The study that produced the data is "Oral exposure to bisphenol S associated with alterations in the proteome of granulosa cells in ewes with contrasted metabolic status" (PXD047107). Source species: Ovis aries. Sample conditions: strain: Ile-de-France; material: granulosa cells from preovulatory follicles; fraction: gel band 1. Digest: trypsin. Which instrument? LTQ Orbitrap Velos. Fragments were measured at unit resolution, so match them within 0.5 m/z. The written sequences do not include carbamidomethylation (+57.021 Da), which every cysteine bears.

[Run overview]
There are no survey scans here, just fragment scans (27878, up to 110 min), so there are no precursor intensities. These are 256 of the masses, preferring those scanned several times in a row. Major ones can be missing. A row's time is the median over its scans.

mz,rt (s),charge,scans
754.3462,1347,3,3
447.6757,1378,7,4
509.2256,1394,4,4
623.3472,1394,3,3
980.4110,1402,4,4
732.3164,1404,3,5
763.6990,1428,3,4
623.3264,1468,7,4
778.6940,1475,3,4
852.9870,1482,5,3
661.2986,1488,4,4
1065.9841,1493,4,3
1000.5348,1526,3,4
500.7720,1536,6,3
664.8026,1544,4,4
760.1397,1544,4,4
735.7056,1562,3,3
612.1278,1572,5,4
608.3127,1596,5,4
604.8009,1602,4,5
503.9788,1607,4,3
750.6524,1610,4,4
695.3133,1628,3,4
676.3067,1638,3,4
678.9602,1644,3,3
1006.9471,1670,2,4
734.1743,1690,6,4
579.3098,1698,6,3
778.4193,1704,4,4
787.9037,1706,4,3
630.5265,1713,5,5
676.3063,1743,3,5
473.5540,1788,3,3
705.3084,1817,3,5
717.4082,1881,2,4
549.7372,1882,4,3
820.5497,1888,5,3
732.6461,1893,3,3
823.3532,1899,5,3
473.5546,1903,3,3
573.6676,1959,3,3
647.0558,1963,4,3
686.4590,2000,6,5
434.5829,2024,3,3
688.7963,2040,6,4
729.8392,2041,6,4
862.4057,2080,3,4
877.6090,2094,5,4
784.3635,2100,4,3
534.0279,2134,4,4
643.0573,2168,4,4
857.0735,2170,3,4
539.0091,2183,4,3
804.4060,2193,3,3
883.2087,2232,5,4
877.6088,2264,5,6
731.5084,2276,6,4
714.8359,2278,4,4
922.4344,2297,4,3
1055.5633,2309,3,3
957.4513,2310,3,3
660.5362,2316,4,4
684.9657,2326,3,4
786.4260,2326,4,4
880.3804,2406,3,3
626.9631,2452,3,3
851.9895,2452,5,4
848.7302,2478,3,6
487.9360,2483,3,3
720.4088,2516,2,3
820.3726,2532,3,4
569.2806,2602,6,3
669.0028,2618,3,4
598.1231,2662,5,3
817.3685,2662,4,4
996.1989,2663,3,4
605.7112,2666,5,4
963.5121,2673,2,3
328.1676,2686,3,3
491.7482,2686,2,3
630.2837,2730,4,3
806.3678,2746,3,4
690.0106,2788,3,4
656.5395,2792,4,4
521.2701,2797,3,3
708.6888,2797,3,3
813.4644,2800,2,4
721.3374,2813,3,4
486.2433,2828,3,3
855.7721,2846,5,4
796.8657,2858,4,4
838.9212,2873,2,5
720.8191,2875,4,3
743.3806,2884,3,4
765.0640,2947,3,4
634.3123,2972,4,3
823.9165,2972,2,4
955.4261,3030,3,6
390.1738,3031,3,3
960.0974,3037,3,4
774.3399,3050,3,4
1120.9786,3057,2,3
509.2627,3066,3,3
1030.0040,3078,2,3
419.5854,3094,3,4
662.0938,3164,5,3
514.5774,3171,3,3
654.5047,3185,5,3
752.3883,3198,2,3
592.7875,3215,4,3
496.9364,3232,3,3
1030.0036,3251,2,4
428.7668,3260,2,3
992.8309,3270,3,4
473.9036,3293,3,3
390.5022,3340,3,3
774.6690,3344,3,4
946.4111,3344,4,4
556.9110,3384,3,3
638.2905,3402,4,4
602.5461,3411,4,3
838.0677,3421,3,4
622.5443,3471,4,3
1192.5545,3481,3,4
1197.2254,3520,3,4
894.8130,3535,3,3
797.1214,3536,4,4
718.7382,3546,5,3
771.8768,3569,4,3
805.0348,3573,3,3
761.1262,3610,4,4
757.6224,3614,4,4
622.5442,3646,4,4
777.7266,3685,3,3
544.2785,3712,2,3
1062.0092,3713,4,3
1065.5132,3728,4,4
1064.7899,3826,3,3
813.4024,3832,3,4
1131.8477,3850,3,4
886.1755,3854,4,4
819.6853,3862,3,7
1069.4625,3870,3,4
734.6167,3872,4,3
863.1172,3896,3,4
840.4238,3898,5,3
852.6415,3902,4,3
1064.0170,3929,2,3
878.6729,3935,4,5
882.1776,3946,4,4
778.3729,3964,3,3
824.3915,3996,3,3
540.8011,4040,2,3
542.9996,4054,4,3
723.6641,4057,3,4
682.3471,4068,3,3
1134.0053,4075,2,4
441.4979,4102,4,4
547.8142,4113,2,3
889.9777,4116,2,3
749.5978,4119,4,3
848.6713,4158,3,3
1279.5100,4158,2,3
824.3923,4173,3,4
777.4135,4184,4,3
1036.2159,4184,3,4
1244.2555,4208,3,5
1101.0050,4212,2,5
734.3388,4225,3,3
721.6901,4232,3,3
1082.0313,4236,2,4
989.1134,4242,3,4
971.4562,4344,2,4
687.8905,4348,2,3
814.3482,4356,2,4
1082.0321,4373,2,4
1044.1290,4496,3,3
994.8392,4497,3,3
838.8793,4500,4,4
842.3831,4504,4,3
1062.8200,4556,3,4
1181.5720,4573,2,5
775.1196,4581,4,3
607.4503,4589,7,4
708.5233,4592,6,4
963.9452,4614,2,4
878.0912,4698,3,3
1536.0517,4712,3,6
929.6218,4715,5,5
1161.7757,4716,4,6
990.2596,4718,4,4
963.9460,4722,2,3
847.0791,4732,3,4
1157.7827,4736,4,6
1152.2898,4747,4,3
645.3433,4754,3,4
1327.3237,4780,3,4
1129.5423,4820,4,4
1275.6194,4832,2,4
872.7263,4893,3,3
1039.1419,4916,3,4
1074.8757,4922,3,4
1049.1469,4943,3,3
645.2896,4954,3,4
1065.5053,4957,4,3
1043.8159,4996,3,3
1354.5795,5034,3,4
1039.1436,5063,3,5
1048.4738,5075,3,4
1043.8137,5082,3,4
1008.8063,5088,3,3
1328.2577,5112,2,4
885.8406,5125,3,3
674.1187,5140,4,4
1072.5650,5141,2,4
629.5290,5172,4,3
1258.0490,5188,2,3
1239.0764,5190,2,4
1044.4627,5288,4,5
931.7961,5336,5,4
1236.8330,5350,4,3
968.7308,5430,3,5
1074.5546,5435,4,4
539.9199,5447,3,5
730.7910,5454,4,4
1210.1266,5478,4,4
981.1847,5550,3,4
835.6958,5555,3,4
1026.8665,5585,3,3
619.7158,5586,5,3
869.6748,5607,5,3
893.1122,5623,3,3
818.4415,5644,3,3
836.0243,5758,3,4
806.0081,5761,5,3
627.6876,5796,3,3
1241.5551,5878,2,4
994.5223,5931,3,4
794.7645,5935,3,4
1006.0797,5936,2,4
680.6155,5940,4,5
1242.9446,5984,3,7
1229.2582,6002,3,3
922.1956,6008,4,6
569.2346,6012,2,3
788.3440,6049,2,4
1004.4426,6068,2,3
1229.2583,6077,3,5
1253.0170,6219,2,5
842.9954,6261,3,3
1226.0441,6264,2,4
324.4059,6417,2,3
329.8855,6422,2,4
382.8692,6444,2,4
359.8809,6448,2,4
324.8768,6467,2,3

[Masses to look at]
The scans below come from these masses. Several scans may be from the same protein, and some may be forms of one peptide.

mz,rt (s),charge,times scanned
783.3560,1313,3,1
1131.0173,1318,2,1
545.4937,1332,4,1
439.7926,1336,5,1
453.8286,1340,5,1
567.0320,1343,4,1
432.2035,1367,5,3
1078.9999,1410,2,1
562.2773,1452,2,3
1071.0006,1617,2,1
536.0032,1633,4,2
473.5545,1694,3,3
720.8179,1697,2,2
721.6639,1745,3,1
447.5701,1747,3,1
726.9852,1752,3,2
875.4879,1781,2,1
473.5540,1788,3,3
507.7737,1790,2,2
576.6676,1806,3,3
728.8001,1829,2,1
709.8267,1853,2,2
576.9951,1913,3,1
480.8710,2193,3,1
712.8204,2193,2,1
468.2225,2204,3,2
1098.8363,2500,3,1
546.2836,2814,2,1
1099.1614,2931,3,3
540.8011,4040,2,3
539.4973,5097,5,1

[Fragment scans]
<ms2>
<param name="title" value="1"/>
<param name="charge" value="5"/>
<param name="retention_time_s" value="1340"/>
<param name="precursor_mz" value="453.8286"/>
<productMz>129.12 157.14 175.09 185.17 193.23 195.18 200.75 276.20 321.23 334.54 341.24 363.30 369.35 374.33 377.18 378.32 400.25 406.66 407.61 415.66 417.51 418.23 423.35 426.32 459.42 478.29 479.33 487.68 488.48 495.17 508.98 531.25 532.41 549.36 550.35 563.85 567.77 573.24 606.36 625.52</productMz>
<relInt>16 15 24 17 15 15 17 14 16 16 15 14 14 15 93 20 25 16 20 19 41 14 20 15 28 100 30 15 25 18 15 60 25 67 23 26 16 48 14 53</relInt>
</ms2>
What it could be:
1. GEKELLIGNEKVSSGHATTTR + a calcium ion in place of two protons (+37.947 Da) (site open), probability 0.90
Fragment annotation: y1-H2O at 157.14, y1 at 175.09, y2 at 276.20, y3 at 377.18, y3+i at 378.32, b11(3+) at 417.51, y9(2+) at 459.42, y4 at 478.29, y4+i at 479.33, y10(2+) at 508.98, y5 at 549.36, y5+i at 550.35, y11(2+) or b16(3+) at 573.24, b11(2+) at 625.52

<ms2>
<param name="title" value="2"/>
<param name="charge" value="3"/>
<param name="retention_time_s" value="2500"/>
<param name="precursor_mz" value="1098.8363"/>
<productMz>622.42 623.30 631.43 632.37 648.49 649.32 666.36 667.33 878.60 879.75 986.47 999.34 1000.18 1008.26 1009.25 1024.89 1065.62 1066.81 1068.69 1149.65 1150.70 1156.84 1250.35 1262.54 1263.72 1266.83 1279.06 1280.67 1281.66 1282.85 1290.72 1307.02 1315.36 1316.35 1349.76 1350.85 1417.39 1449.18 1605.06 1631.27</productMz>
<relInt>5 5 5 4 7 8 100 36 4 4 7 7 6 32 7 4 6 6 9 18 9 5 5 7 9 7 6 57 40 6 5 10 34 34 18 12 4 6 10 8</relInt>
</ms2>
What it could be:
1. NTGSSGSSSFRPDSSGHGGNIRPSSPDWGTFR, probability 0.60
2. another sequence or form, probability 0.40
Fragment annotation: y5-H2O at 648.49, y5-NH3 at 649.32, y5 at 666.36, y5+i at 667.33, y7 at 878.60, y19(2+) at 1008.26, y20(2+) at 1065.62, b11 at 1068.69, y10 at 1149.65, y10+i at 1150.70, b24-H2O(2+) at 1156.84, b13-H2O at 1262.54, b13-NH3 at 1263.72, b13 at 1280.67, b13+i at 1281.66, b27-NH3(2+) at 1307.02, b27(2+) at 1315.36, b14-H2O at 1349.76, b14-H2O+i at 1350.85

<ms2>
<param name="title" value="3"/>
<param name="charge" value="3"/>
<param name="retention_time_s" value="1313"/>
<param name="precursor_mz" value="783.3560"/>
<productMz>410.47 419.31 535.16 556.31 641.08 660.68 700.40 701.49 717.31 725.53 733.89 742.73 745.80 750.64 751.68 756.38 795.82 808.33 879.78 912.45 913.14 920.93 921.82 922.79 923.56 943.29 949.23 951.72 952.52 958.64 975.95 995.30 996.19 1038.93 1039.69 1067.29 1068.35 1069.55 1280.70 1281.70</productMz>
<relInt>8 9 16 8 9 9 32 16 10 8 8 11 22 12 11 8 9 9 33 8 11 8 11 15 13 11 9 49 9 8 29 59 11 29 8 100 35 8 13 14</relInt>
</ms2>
What it could be:
1. NTGSSGSSSFRPDSSGHGGNIRPS, probability 0.90
Fragment annotation: y8(2+) or a5 at 419.31, b11(2+) or y11(2+) at 535.16, y13(2+) or b13(2+) at 641.08, y7 at 700.40, y7+i at 701.49, b16(2+) at 756.38, y17(2+) at 879.78, b10 at 912.45, y18(2+) at 922.79, y19(2+) at 951.72, y20(2+) or b21(2+) at 995.30, y21(2+) at 1038.93, y22(2+) at 1067.29, y13 or b13 at 1280.70

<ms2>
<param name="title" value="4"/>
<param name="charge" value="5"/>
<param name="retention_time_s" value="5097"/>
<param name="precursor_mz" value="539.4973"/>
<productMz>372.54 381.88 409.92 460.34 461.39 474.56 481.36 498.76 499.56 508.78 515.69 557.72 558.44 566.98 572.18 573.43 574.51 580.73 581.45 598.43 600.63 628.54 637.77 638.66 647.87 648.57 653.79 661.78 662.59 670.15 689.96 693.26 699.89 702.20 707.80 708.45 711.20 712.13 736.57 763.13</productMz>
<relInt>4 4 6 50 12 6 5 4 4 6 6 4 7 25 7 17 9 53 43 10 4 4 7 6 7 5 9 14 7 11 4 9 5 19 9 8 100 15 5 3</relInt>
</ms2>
What it could be:
1. QLEQVIAINLLPSRDTQYLSLIK with a calcium ion in place of two protons (+37.947 Da); the site is not settled, probability 0.40
2. another sequence or form, probability 0.60
Fragment annotation: y4 at 460.34, y4+i at 461.39, y5 at 573.43, b5 at 598.43, y17(3+) at 661.78, y6 at 736.57

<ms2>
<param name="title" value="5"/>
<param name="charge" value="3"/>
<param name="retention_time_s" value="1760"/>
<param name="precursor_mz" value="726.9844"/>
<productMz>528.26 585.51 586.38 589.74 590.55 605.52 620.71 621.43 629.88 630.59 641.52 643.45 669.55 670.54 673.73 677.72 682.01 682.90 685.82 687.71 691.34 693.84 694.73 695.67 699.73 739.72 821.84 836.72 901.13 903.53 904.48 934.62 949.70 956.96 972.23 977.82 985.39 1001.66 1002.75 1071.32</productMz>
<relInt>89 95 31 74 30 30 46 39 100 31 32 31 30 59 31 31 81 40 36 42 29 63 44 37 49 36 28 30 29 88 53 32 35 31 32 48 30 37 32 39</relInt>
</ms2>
What it could be: unassigned

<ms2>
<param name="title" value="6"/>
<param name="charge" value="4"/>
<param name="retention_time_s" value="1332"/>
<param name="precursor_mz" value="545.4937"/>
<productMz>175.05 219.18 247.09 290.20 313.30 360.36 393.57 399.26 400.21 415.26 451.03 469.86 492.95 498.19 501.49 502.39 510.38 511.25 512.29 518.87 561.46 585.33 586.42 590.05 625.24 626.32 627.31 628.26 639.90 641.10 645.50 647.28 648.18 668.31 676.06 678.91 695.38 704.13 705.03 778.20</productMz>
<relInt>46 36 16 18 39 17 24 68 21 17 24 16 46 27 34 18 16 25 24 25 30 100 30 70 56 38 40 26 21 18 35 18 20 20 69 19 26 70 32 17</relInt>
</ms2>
What it could be:
1. MVLENFGGDGHARGDSVSHR + a potassium ion in place of a proton (+37.956 Da) (site open), probability 0.90
Fragment annotation: y1 at 175.05, y11(3+) at 393.57, y3 at 399.26, y3+i at 400.21, y13(3+) at 451.03, y9(2+) at 492.95, y4 at 498.19, b4 at 511.25, y10(2+) at 561.46, y5 at 585.33, y5+i at 586.42, y11(2+) at 590.05, b5 at 625.24, y12(2+) at 647.28, y13(2+) at 676.06, y14-H2O(2+) at 695.38, y14(2+) at 704.13, y15(2+) at 778.20

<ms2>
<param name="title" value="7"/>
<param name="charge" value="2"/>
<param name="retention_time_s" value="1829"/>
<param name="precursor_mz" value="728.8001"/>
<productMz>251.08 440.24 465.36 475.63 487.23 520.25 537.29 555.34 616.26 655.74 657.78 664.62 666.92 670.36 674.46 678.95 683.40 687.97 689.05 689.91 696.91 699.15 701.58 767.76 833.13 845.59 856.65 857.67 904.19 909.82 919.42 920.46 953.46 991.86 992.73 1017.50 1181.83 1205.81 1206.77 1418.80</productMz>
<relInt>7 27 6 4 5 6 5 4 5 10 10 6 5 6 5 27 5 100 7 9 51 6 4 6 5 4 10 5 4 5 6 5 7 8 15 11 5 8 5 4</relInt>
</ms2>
What it could be:
1. M[Oxidation]VLENFGGDGHAR and a calcium ion in place of two protons (+37.947 Da), position not fixed by the fragments, probability 0.40
2. another sequence or form, probability 0.60
Fragment annotation: y4 at 440.24, y5-H2O at 537.29, y5 at 555.34, y12(2+) at 655.74, b9 at 1017.50

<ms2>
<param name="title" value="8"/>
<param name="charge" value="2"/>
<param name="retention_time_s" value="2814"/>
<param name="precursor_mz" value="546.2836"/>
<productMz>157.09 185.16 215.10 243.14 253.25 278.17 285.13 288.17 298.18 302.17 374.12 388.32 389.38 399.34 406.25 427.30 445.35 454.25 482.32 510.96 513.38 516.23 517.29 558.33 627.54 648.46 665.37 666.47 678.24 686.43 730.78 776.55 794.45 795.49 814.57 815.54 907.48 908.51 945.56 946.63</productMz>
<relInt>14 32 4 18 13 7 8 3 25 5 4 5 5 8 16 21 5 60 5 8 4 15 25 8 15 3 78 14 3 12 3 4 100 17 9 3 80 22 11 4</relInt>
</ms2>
What it could be:
1. ALLEMQQMK, probability 0.99
Fragment annotation: a2 at 157.09, b2 at 185.16, y2 at 278.17, b3 at 298.18, y3-H2O at 388.32, a4 at 399.34, y3 at 406.25, b4 at 427.30, y7-H2O(2+) at 445.35, y7(2+) at 454.25, y8(2+) at 510.96, y4-NH3 at 517.29, b5 at 558.33, y5-NH3 at 648.46, y5 at 665.37, y5+i at 666.47, b6 at 686.43, y6 at 794.45, y6+i at 795.49, b7 at 814.57, b7+i at 815.54, y7 at 907.48, y7+i at 908.51, b8 at 945.56, b8+i at 946.63

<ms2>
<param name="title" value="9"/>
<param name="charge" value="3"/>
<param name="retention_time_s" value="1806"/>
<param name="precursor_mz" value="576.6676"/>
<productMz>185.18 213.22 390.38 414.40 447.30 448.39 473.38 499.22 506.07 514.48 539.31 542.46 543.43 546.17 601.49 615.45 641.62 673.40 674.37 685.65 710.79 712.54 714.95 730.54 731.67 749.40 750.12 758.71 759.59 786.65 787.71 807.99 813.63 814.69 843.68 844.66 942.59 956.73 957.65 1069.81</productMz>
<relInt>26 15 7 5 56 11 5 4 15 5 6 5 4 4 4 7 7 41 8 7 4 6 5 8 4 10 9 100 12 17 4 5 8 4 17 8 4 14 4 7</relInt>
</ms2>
What it could be:
1. LVSAKGEKELLIGNEK, probability 0.99
Fragment annotation: a2 at 185.18, b2 at 213.22, y3 at 390.38, y4 at 447.30, y4+i at 448.39, y14(3+) at 506.07, y5-H2O at 542.46, y11(2+) at 615.45, b12(2+) at 641.62, y6 at 673.40, y6+i at 674.37, b7 at 685.65, y13(2+) at 714.95, y14-H2O(2+) at 749.40, y14(2+) at 758.71, y7 at 786.65, y7+i at 787.71, y15(2+) at 807.99, b8 at 813.63, b8+i at 814.69, b9 at 942.59

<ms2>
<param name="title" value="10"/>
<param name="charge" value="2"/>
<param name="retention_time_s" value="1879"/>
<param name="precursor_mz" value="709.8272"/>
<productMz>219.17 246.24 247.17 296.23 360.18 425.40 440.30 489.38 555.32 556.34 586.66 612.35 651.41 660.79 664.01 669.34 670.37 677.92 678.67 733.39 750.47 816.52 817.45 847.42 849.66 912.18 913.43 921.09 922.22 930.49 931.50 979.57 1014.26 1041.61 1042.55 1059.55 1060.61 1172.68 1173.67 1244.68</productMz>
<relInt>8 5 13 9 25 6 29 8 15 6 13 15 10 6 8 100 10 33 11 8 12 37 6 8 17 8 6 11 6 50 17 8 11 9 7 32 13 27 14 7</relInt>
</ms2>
What it could be:
1. M[Oxidation]VLENFGGDGHAR, probability 0.99
Fragment annotation: a2 at 219.17, y2 at 246.24, b2 at 247.17, b3 at 360.18, y4 at 440.30, b4 at 489.38, y5 at 555.32, y5+i at 556.34, y6 at 612.35, y7-H2O at 651.41, y7 at 669.34, y7+i at 670.37, b6-NH3 at 733.39, b6 at 750.47, y8 at 816.52, y8+i at 817.45, b8-NH3 at 847.42, y9 at 930.49, y9+i at 931.50, b9 at 979.57, y10-H2O at 1041.61, y10 at 1059.55, y10+i at 1060.61, y11 at 1172.68, y11+i at 1173.67, b12 at 1244.68

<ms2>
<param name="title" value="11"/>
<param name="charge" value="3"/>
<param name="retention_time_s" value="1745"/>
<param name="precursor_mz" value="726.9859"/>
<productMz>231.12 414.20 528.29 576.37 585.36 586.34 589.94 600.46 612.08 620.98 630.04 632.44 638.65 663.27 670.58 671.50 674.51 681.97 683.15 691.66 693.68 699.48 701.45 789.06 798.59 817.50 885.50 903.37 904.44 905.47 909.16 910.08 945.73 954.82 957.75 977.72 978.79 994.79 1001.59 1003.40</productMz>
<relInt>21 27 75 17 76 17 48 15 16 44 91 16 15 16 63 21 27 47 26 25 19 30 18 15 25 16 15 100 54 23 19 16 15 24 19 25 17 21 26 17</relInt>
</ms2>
What it could be: none found

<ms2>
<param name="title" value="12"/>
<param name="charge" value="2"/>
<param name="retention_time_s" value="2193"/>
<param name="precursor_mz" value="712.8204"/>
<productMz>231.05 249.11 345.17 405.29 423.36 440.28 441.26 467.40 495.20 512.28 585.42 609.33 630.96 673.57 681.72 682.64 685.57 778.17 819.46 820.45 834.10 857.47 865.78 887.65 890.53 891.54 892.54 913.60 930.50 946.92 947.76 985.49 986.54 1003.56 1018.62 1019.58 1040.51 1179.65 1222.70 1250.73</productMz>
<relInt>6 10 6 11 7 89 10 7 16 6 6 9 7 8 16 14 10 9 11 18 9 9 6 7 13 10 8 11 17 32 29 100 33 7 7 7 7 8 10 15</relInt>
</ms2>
Against scan 10, the neutral mass is about 5.99 Da heavier. Recurring here: scan 10's y4 and y9. Shifted by that mass: scan 10's b4 to 495.20, b9 to 985.49, b12 to 1250.73.
What it could be:
1. MVLENFGGDGHAR and a sodium ion in place of a proton (+21.982 Da), position not fixed by the fragments, probability 0.90
Fragment annotation: b2 at 231.05, y4-NH3 at 423.36, y4 at 440.28, y4+i at 441.26, a4 at 467.40, b4 at 495.20, b5 at 609.33, y9 at 930.50, b9 at 985.49, b9+i at 986.54, b11 at 1179.65, b12 at 1250.73

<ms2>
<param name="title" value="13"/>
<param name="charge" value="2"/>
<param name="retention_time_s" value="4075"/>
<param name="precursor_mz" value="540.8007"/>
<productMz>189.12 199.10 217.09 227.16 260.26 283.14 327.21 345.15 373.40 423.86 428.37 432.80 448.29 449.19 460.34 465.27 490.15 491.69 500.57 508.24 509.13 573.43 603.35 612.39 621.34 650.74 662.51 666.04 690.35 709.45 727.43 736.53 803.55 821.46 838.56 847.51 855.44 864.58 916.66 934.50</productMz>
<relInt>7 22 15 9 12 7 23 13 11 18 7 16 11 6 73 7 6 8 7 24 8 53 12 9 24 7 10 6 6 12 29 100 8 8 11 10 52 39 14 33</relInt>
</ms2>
What it could be:
1. DTQYLSLIK, probability 0.99
Fragment annotation: a2 at 189.12, b2-H2O at 199.10, b2 at 217.09, y2 at 260.26, b3-H2O at 327.21, b3 at 345.15, y3 at 373.40, y7-H2O(2+) at 423.86, y7(2+) at 432.80, y4 at 460.34, b4-H2O at 490.15, b4 at 508.24, b4+i at 509.13, y5 at 573.43, b5-H2O at 603.35, b5 at 621.34, b6-H2O at 690.35, y6 at 736.53, b7-H2O at 803.55, b7 at 821.46, y7-NH3 at 847.51, y7 at 864.58, b8 at 934.50

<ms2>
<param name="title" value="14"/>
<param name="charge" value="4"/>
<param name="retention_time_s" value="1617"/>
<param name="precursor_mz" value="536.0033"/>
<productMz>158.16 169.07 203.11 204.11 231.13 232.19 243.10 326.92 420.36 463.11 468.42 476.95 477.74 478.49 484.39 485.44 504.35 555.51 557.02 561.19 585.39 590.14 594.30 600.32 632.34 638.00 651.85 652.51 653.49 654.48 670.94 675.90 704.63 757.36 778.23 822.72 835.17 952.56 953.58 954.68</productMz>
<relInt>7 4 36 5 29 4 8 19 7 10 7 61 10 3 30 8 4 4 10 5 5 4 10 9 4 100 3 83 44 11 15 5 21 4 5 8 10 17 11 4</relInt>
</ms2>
Against scan 6, the neutral mass is about 37.96 Da lighter. The peaks in common include scan 6's y5, y10(2+), y11(2+) and y13(2+).
What it could be:
1. MVLENFGGDGHARGDSVSHR, probability 0.99
Fragment annotation: y1-NH3 at 158.16, a2 at 203.11, b2 at 231.13, y16(3+) at 557.02, y10(2+) at 561.19, y5 at 585.39, y11(2+) at 590.14, y17(3+) at 600.32, y18(3+) at 638.00, y19(3+) at 670.94, y13(2+) at 675.90, y14(2+) at 704.63, y7 at 757.36, y16(2+) at 835.17

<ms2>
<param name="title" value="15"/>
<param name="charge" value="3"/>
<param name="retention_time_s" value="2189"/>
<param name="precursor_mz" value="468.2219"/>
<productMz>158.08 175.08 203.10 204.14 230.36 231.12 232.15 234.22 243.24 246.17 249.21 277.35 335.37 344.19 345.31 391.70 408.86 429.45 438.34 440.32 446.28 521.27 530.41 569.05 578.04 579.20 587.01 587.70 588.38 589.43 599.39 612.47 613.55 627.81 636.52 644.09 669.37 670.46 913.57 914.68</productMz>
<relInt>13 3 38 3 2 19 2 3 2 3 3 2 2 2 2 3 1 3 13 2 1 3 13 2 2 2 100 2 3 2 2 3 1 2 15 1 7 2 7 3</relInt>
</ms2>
Against scan 10, the neutral mass is about 16.00 Da lighter. Recurring here: scan 10's y2, y4, y6 and y7. Moved by the same mass: scan 10's b2 to 231.12.
What it could be:
1. MVLENFGGDGHAR, probability 0.99
Fragment annotation: y1-NH3 at 158.08, y1 at 175.08, a2 at 203.10, b2 at 231.12, y2 at 246.17, y7(2+) at 335.37, y11(3+) at 391.70, y4 at 440.32, y10-H2O(2+) at 521.27, y10(2+) at 530.41, b11(2+) at 579.20, y11(2+) at 587.01, y6 at 612.47, y6+i at 613.55, y12(2+) at 636.52, y7 at 669.37, y7+i at 670.46

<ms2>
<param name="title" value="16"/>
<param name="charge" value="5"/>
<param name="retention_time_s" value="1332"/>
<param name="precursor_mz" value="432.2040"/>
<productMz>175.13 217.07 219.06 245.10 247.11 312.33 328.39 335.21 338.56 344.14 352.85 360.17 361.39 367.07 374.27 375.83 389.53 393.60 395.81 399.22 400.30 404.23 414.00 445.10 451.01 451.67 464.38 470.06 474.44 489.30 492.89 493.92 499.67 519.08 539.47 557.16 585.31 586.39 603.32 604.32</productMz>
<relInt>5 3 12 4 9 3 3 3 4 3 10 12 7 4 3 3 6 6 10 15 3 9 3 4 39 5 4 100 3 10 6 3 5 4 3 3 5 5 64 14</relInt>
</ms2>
Relative to scan 10, the neutral mass is about 738.34 Da heavier. Shared peaks include scan 10's b2, b3 and b4.
What it could be:
1. M[Oxidation]VLENFGGDGHARGDSVSHR, probability 0.99
Fragment annotation: y1 at 175.13, a2 at 219.06, b2 at 247.11, y2 at 312.33, b3 at 360.17, y3 at 399.22, y3+i at 400.30, b7(2+) at 404.23, y13(3+) at 451.01, y14(3+) at 470.06, b4 at 489.30, b5 at 603.32, b5+i at 604.32

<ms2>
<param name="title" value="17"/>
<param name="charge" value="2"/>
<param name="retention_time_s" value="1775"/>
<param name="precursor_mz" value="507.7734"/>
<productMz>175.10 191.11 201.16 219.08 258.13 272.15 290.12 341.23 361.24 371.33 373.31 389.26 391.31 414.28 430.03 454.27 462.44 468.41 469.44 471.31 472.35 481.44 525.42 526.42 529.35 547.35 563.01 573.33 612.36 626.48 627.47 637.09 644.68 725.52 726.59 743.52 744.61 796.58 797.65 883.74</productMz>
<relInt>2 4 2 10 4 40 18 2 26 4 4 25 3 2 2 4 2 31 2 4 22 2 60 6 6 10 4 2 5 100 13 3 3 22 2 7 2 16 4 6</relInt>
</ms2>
What it could be:
1. MSAVTGPVPR, probability 0.99
Fragment annotation: y1 at 175.10, a2 at 191.11, b2-H2O at 201.16, b2 at 219.08, b3-H2O or y2 at 272.15, b3 at 290.12, a4 at 361.24, b4 at 389.26, y4 at 468.41, y4+i at 469.44, b5-H2O at 472.35, y5 at 525.42, y5+i at 526.42, b6-H2O at 529.35, b6 at 547.35, y6 at 626.48, y6+i at 627.47, y7 at 725.52, y7+i at 726.59, b8 at 743.52, b8+i at 744.61, y8 at 796.58, y8+i at 797.65

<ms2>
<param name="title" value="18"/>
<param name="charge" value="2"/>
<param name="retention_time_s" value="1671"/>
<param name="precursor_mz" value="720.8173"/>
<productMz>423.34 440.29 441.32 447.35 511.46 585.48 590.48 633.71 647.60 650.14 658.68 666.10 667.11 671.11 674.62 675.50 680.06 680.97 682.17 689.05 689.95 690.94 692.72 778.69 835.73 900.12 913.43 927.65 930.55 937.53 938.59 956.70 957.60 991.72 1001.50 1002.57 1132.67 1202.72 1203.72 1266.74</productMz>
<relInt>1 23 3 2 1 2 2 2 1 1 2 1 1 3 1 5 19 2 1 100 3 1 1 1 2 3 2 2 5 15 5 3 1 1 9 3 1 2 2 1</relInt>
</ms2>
What it could be:
1. M[Oxidation]VLENFGGDGHAR with a sodium ion in place of a proton (+21.982 Da); the site is not settled, probability 0.30
2. another sequence or form, probability 0.70
Fragment annotation: y4 at 440.29, y4+i at 441.32, y9 at 930.55, b9 at 1001.50, b9+i at 1002.57

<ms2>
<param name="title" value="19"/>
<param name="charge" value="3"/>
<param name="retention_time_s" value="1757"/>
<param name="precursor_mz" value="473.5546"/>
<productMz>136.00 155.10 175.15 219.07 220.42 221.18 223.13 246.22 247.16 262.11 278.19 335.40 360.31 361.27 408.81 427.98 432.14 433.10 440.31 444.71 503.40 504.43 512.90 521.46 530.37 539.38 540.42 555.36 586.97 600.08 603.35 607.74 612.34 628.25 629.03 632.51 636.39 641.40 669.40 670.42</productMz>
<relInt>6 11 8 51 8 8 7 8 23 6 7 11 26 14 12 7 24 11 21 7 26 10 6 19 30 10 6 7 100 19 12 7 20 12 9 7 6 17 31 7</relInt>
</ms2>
The same neutral mass as scan 10, at another charge, but 2 min earlier. Recurring here: scan 10's b2, b3, y2, y4, y5, y6 and y7.
What it could be:
1. M[Oxidation]VLENFGGDGHAR, probability 0.99
Fragment annotation: y1 at 175.15, a2 at 219.07, y2 at 246.22, b2 at 247.16, y5(2+) at 278.19, y7(2+) at 335.40, b3 at 360.31, y8(2+) at 408.81, y4 at 440.31, y10-H2O(2+) at 521.46, y10(2+) at 530.37, y5 at 555.36, y11(2+) at 586.97, b5 at 603.35, y6 at 612.34, y12(2+) at 636.39, y7 at 669.40, y7+i at 670.42

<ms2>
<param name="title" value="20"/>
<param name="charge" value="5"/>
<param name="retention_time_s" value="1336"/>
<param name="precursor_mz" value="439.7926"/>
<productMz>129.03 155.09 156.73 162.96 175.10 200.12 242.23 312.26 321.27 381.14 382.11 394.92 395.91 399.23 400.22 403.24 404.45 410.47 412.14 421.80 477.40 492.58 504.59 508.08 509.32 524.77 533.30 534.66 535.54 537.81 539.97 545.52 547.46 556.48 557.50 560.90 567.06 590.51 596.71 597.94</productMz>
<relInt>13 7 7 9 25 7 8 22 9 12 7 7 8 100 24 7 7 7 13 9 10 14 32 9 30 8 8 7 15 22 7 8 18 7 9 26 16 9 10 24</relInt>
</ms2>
What it could be:
1. M[Oxidation]VLENFGGDGHARGDSVSHR with a calcium ion in place of two protons (+37.947 Da) (unlocalised), probability 0.35
2. another sequence or form, probability 0.65
Fragment annotation: y2(2+) at 156.73, y1 at 175.10, y3(2+) at 200.12, y2 at 312.26, y3-H2O at 381.14, y3 at 399.23, y3+i at 400.22, b10(2+) or b15(3+) at 537.81

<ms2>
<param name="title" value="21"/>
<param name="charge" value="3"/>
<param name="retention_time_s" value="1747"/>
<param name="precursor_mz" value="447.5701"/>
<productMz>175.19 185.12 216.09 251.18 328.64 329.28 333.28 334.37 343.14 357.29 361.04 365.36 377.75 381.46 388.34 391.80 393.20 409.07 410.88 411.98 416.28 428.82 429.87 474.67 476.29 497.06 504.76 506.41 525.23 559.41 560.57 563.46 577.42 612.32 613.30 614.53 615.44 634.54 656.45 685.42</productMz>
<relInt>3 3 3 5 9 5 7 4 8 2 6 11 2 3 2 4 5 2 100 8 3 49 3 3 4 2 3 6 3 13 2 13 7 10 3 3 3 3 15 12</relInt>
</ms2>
What it could be:
1. SQLREAPPEWK, probability 0.99
Fragment annotation: b2 at 216.09, y5(2+) at 328.64, b3 at 329.28, y2 at 333.28, b6(2+) at 343.14, b7(2+) at 391.80, y7(2+) at 428.82, y4 at 559.41, y4+i at 560.57, y9(2+) at 563.46, b5 at 614.53, y5 at 656.45, b6 at 685.42

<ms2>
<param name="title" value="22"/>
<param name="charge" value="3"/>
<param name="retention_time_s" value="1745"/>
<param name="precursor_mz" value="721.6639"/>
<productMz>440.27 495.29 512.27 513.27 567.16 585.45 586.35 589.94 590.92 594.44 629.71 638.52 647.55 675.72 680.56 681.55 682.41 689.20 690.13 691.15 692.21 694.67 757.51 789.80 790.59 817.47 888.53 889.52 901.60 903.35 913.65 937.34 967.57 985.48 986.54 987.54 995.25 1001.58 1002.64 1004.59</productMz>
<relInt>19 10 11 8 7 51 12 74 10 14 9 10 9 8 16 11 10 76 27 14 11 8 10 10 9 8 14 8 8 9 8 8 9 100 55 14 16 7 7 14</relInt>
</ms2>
What it could be:
1. MVLENFGGDGHARGDSVSHR plus a sodium ion in place of a proton (+21.982 Da), site not determined, probability 0.40
2. another sequence or form, probability 0.60
Fragment annotation: b4 at 495.29, y5 at 585.45, y5+i at 586.35, y11(2+) at 589.94, y12(2+) at 647.55, y7 at 757.51, b15(2+) at 789.80, y17-H2O(2+) at 901.60, y8 at 913.65, b9 at 985.48, b9+i at 986.54, b19(2+) at 995.25

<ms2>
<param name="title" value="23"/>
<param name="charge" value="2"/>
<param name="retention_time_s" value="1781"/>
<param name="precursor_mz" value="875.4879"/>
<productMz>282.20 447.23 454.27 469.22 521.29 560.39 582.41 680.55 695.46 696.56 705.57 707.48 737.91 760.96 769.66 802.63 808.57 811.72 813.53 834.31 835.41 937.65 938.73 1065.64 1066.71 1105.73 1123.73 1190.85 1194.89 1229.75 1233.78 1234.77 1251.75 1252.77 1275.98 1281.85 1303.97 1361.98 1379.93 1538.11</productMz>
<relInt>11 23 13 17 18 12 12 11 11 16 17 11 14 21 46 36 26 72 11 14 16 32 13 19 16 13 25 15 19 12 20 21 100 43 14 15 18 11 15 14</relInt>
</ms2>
What it could be: none found

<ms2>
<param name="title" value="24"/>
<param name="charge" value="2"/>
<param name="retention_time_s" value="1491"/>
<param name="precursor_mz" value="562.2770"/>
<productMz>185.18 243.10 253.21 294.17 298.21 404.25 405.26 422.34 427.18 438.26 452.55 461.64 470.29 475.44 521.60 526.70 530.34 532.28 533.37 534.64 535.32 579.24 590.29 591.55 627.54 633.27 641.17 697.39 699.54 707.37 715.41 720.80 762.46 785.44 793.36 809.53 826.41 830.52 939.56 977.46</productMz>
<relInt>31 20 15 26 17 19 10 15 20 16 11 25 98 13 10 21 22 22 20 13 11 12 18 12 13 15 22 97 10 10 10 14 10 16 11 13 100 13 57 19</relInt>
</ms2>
Against scan 8, the neutral mass is about 31.99 Da heavier. Recurring here: scan 8's b2, b3 and b4. Moved by the same mass, divided by the ion's charge: that scan's b8 to 977.46, y5 to 697.39, y6 to 826.41, y7 to 939.56, y7(2+) to 470.29.
What it could be:
1. ALLEM[Oxidation]QQM[Oxidation]K, probability 0.99
Fragment annotation: b2 at 185.18, y2 at 294.17, b3 at 298.21, y3-H2O at 404.25, y3 at 422.34, b4 at 427.18, y7(2+) at 470.29, y5 at 697.39, y6 at 826.41, b7 at 830.52, y7 at 939.56, b8 at 977.46

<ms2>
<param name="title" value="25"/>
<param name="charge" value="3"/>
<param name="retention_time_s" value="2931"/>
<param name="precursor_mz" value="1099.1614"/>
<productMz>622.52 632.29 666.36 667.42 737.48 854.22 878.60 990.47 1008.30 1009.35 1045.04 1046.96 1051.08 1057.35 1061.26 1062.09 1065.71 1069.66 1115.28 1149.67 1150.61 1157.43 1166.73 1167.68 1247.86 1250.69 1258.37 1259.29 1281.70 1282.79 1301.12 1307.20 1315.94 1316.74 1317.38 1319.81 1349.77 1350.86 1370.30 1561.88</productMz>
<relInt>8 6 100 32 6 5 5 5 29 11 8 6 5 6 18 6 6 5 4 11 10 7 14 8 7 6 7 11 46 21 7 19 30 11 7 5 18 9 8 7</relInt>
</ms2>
What it could be:
1. N[Deamidated]TGSSGSSSFRPDSSGHGGNIRPSSPDWGTFR, probability 0.45
2. NTGSSGSSSFRPDSSGHGGN[Deamidated]IRPSSPDWGTFR, probability 0.20
3. another sequence or form, probability 0.35
Localization is not certain.
Fragment annotation for the leading candidate: y5 at 666.36, y5+i at 667.42, b18(2+) at 854.22, y7 at 878.60, y19(2+) at 1008.30, y31(3+) at 1061.26, b11 at 1069.66, y10 at 1149.67, b26(2+) at 1258.37, b13 at 1281.70, b13+i at 1282.79, b27(2+) at 1315.94

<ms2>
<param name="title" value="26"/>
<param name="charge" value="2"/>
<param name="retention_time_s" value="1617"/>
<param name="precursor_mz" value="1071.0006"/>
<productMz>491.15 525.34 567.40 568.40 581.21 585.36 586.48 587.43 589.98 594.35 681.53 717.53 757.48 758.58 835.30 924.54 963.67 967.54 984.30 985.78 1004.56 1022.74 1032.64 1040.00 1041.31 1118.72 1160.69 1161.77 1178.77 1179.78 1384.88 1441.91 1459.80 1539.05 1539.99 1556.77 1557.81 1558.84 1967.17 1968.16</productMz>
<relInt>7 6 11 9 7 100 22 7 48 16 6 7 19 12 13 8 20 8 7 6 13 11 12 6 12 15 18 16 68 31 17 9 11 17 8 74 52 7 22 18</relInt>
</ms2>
Same neutral mass as scan 14, at another charge and at about the same time. The peaks in common include that scan's y5, y7, y11(2+) and y16(2+).
What it could be:
1. MVLENFGGDGHARGDSVSHR, probability 0.90
Fragment annotation: y5-H2O at 567.40, y11-H2O(2+) at 581.21, y5 at 585.36, y5+i at 586.48, y11(2+) at 589.98, b6-NH3 at 717.53, y7 at 757.48, y7+i at 758.58, y16(2+) at 835.30, b9 at 963.67, y9-NH3 at 967.54, b19(2+) at 984.30, y11-H2O at 1160.69, y11-H2O+i at 1161.77, y11 at 1178.77, y11+i at 1179.78, b13 at 1384.88, b14 at 1441.91, b15 at 1556.77, b15+i at 1557.81, b19 at 1967.17, b19+i at 1968.16

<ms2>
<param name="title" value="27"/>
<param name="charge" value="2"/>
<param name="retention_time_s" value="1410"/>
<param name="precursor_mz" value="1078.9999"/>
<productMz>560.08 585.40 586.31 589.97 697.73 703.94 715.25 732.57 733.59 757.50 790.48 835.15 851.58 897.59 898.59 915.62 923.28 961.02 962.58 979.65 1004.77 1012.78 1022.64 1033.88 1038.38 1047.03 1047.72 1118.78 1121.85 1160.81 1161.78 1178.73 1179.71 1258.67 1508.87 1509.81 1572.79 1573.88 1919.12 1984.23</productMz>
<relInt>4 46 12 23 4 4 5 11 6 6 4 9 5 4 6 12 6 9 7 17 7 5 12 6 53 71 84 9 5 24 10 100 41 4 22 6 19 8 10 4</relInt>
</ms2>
Compared with scan 26, this peptide measures about 16.00 Da heavier. Recurring here: scan 26's y5, y7, y11, y11(2+) and y16(2+). Moved by the same mass: scan 26's b9 to 979.65, b15 to 1572.79.
What it could be:
1. M[Oxidation]VLENFGGDGHARGDSVSHR, probability 0.90
Fragment annotation: y5 at 585.40, y11(2+) at 589.97, b6-H2O at 732.57, y7 at 757.50, b7-NH3 at 790.48, y16(2+) at 835.15, b9-NH3 at 962.58, b9 at 979.65, y10 at 1121.85, y11-H2O at 1160.81, y11-H2O+i at 1161.78, y11 at 1178.73, y11+i at 1179.71, b15 at 1572.79, b15+i at 1573.88

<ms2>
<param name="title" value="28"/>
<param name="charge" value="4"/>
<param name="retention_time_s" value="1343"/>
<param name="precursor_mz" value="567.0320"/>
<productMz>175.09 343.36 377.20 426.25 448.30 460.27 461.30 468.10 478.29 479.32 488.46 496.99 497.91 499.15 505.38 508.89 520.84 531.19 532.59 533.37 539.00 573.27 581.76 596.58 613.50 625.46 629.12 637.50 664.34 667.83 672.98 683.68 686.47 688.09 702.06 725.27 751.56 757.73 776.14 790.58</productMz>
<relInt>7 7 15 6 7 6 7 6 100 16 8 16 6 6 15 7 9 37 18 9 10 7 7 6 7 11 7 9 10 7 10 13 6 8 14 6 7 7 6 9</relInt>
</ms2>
What it could be:
1. GEKELLIGNEKVSSGHATTTR + a calcium ion in place of two protons (+37.947 Da) (site open), probability 0.40
2. another sequence or form, probability 0.60
Fragment annotation: y1 at 175.09, y3 at 377.20, y4-H2O at 460.27, y4-NH3 at 461.30, y4 at 478.29, y4+i at 479.32, b9(2+) at 496.99, y10(2+) at 508.89, y5-H2O at 531.19, b11(2+) at 625.46, y12(2+) at 637.50, b19(3+) at 664.34, y6 at 686.47, y7-H2O at 725.27, b15(2+) at 790.58

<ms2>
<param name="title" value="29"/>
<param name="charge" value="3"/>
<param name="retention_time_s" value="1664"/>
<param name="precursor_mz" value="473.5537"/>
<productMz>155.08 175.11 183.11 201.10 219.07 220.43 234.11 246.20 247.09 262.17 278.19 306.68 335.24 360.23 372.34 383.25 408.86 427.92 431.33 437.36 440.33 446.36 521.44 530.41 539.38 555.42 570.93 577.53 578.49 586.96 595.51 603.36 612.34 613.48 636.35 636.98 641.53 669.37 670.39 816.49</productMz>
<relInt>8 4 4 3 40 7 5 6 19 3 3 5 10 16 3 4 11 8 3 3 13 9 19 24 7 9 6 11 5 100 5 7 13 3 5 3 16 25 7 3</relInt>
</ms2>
Same neutral mass as scan 10, in a different charge state, but 4 min earlier. Shared peaks include that scan's b2, b3, y2, y4, y5, y6, y7 and y8.
What it could be:
1. M[Oxidation]VLENFGGDGHAR, probability 0.99
Fragment annotation: y1 at 175.11, a2 at 219.07, y2 at 246.20, b2 at 247.09, y5(2+) at 278.19, y6(2+) at 306.68, y7(2+) at 335.24, b3 at 360.23, y3 at 383.25, y8(2+) at 408.86, y4 at 440.33, y10-H2O(2+) at 521.44, y10(2+) at 530.41, y5 at 555.42, y11(2+) at 586.96, b5 at 603.36, y6 at 612.34, y6+i at 613.48, y12(2+) at 636.35, y7 at 669.37, y7+i at 670.39, y8 at 816.49

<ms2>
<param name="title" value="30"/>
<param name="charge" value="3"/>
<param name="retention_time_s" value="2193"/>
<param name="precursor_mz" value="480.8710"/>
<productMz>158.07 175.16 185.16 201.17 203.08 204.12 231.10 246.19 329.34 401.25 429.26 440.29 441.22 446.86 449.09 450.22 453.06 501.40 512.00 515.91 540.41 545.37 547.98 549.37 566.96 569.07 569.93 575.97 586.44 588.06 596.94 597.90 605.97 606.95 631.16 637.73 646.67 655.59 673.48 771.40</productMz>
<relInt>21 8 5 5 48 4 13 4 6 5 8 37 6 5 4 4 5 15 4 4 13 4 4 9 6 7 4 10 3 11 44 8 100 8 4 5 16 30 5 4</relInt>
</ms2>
Compared with scan 15, this peptide measures about 37.95 Da heavier. The peaks in common include scan 15's b2, y1, y2 and y4. Moved by the same mass, divided by the ion's charge: scan 15's y10(2+) to 549.37, y11(2+) to 605.97, y12(2+) to 655.59.
What it could be:
1. MVLENFGGDGHAR with a calcium ion in place of two protons (+37.947 Da); the site is not settled, probability 0.90
Fragment annotation: y1-NH3 at 158.07, y1 at 175.16, a2 at 203.08, b2 at 231.10, y2 at 246.19, y4 at 440.29, y4+i at 441.22, b9(2+) at 501.40, y10-H2O(2+) at 540.41, y10(2+) at 549.37, y11-H2O(2+) at 596.94, y11(2+) at 605.97, y12-H2O(2+) or y12-NH3(2+) at 646.67, y12(2+) at 655.59

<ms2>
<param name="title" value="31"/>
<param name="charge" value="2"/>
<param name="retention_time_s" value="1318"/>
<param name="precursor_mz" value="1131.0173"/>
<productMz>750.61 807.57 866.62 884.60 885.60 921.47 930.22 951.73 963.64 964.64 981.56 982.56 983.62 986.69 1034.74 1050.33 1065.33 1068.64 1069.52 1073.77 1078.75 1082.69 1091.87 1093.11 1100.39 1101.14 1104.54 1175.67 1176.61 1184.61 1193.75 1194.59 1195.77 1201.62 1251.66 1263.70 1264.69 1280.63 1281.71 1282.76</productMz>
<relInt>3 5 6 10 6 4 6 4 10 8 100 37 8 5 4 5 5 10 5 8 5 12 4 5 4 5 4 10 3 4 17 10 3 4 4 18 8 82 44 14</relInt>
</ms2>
What it could be:
1. NTGSSGSSSFRPDSSGHGGNIRP, probability 0.90
Fragment annotation: y7 at 750.61, y8 at 807.57, a10 at 884.60, y10-H2O at 963.64, y10 at 981.56, y10+i at 982.56, b11 at 1068.64, b11+i at 1069.52, y12-H2O at 1175.67, y12 at 1193.75, y12+i at 1194.59, b13-NH3 at 1263.70, b13-NH3+i at 1264.69, b13 at 1280.63, b13+i at 1281.71

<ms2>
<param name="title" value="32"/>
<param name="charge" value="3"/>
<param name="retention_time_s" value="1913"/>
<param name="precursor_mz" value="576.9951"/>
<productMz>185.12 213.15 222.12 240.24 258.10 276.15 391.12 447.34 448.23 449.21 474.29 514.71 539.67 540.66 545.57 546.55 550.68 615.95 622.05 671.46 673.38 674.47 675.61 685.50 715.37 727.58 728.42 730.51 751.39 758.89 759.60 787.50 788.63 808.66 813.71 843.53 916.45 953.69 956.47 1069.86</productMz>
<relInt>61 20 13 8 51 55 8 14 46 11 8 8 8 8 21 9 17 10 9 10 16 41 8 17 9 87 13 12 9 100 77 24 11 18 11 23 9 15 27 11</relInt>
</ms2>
Compared with scan 9, the neutral mass is about 0.98 Da heavier. The peaks in common include scan 9's b2, b7, y13(2+) and y14(2+).
What it could be:
1. LVSAKGEKELLIGN[Deamidated]EK, probability 0.99
Fragment annotation: a2 at 185.12, b2 at 213.15, y2 at 276.15, y3 at 391.12, y4 at 448.23, y4+i at 449.21, y15(3+) at 539.67, y11(2+) at 615.95, y6 at 674.47, y6+i at 675.61, b7 at 685.50, y13(2+) at 715.37, b14(2+) at 727.58, y14(2+) at 758.89, y7 at 787.50, y7+i at 788.63, y15(2+) at 808.66, y8 at 916.45

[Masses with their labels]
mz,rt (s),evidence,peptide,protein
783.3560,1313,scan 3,NTGSSGSSSFRPDSSGHGGNIRPS,FGA
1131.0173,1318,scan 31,NTGSSGSSSFRPDSSGHGGNIRP,FGA
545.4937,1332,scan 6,"MVLENFGGDGHARGDSVSHR plus a potassium ion in place of a proton (+37.956 Da), site not determined",FGA
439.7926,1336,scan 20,"M[Oxidation]VLENFGGDGHARGDSVSHR and a calcium ion in place of two protons (+37.947 Da), position not fixed by the fragments (only a guess)","FGA, if the peptide is right"
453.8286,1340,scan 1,"GEKELLIGNEKVSSGHATTTR, carrying a calcium ion in place of two protons (+37.947 Da) at an undetermined site",FGA
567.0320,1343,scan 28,"GEKELLIGNEKVSSGHATTTR and a calcium ion in place of two protons (+37.947 Da), position not fixed by the fragments (only a guess)","FGA, if the peptide is right"
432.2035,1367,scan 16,M[Oxidation]VLENFGGDGHARGDSVSHR,FGA
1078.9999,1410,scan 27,M[Oxidation]VLENFGGDGHARGDSVSHR,FGA
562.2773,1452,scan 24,ALLEM[Oxidation]QQM[Oxidation]K,FGA
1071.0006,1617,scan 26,MVLENFGGDGHARGDSVSHR,FGA
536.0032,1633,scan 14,MVLENFGGDGHARGDSVSHR,FGA
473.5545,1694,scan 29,M[Oxidation]VLENFGGDGHAR,FGA
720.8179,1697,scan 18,"M[Oxidation]VLENFGGDGHAR and a sodium ion in place of a proton (+21.982 Da), position not fixed by the fragments (only a guess)","FGA, if the peptide is right"
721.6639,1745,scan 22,"MVLENFGGDGHARGDSVSHR and a sodium ion in place of a proton (+21.982 Da), position not fixed by the fragments (only a guess)","FGA, if the peptide is right"
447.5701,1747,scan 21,SQLREAPPEWK,FGA
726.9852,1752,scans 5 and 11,unassigned,-
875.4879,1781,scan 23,unassigned,-
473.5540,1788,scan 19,M[Oxidation]VLENFGGDGHAR,FGA
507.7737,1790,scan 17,MSAVTGPVPR,FGA
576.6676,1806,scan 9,LVSAKGEKELLIGNEK,FGA
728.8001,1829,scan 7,M[Oxidation]VLENFGGDGHAR with a calcium ion in place of two protons (+37.947 Da); the site is not settled (only a guess),"FGA, if the peptide is right"
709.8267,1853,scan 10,M[Oxidation]VLENFGGDGHAR,FGA
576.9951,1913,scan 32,LVSAKGEKELLIGN[Deamidated]EK,FGA
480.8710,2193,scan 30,MVLENFGGDGHAR with a calcium ion in place of two protons (+37.947 Da); the site is not settled,FGA
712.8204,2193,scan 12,MVLENFGGDGHAR + a sodium ion in place of a proton (+21.982 Da) (site open),FGA
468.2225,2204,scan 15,MVLENFGGDGHAR,FGA
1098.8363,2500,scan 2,NTGSSGSSSFRPDSSGHGGNIRPSSPDWGTFR (uncertain),"FGA, if the peptide is right"
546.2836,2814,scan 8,ALLEMQQMK,FGA
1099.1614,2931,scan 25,N[Deamidated]TGSSGSSSFRPDSSGHGGNIRPSSPDWGTFR (only a guess),"FGA, if the peptide is right"
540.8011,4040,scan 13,DTQYLSLIK,FGA
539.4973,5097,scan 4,"QLEQVIAINLLPSRDTQYLSLIK plus a calcium ion in place of two protons (+37.947 Da), site not determined (only a guess)","FGA, if the peptide is right"

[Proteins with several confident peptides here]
- Scans 1, 3, 6, 8, 9, 10, 12, 13, 14, 15, 16, 17, 19, 21, 24, 26, 27, 29, 30, 31 and 32: 10 peptides of Fibrinogen alpha chain (FGA, A0AC11E6W8). These scans cover residues 246-264, 268-307, 405-428 and 454-479 of its 864 residues. Scans 2, 4, 7, 18, 20, 22, 25 and 28 may belong here too.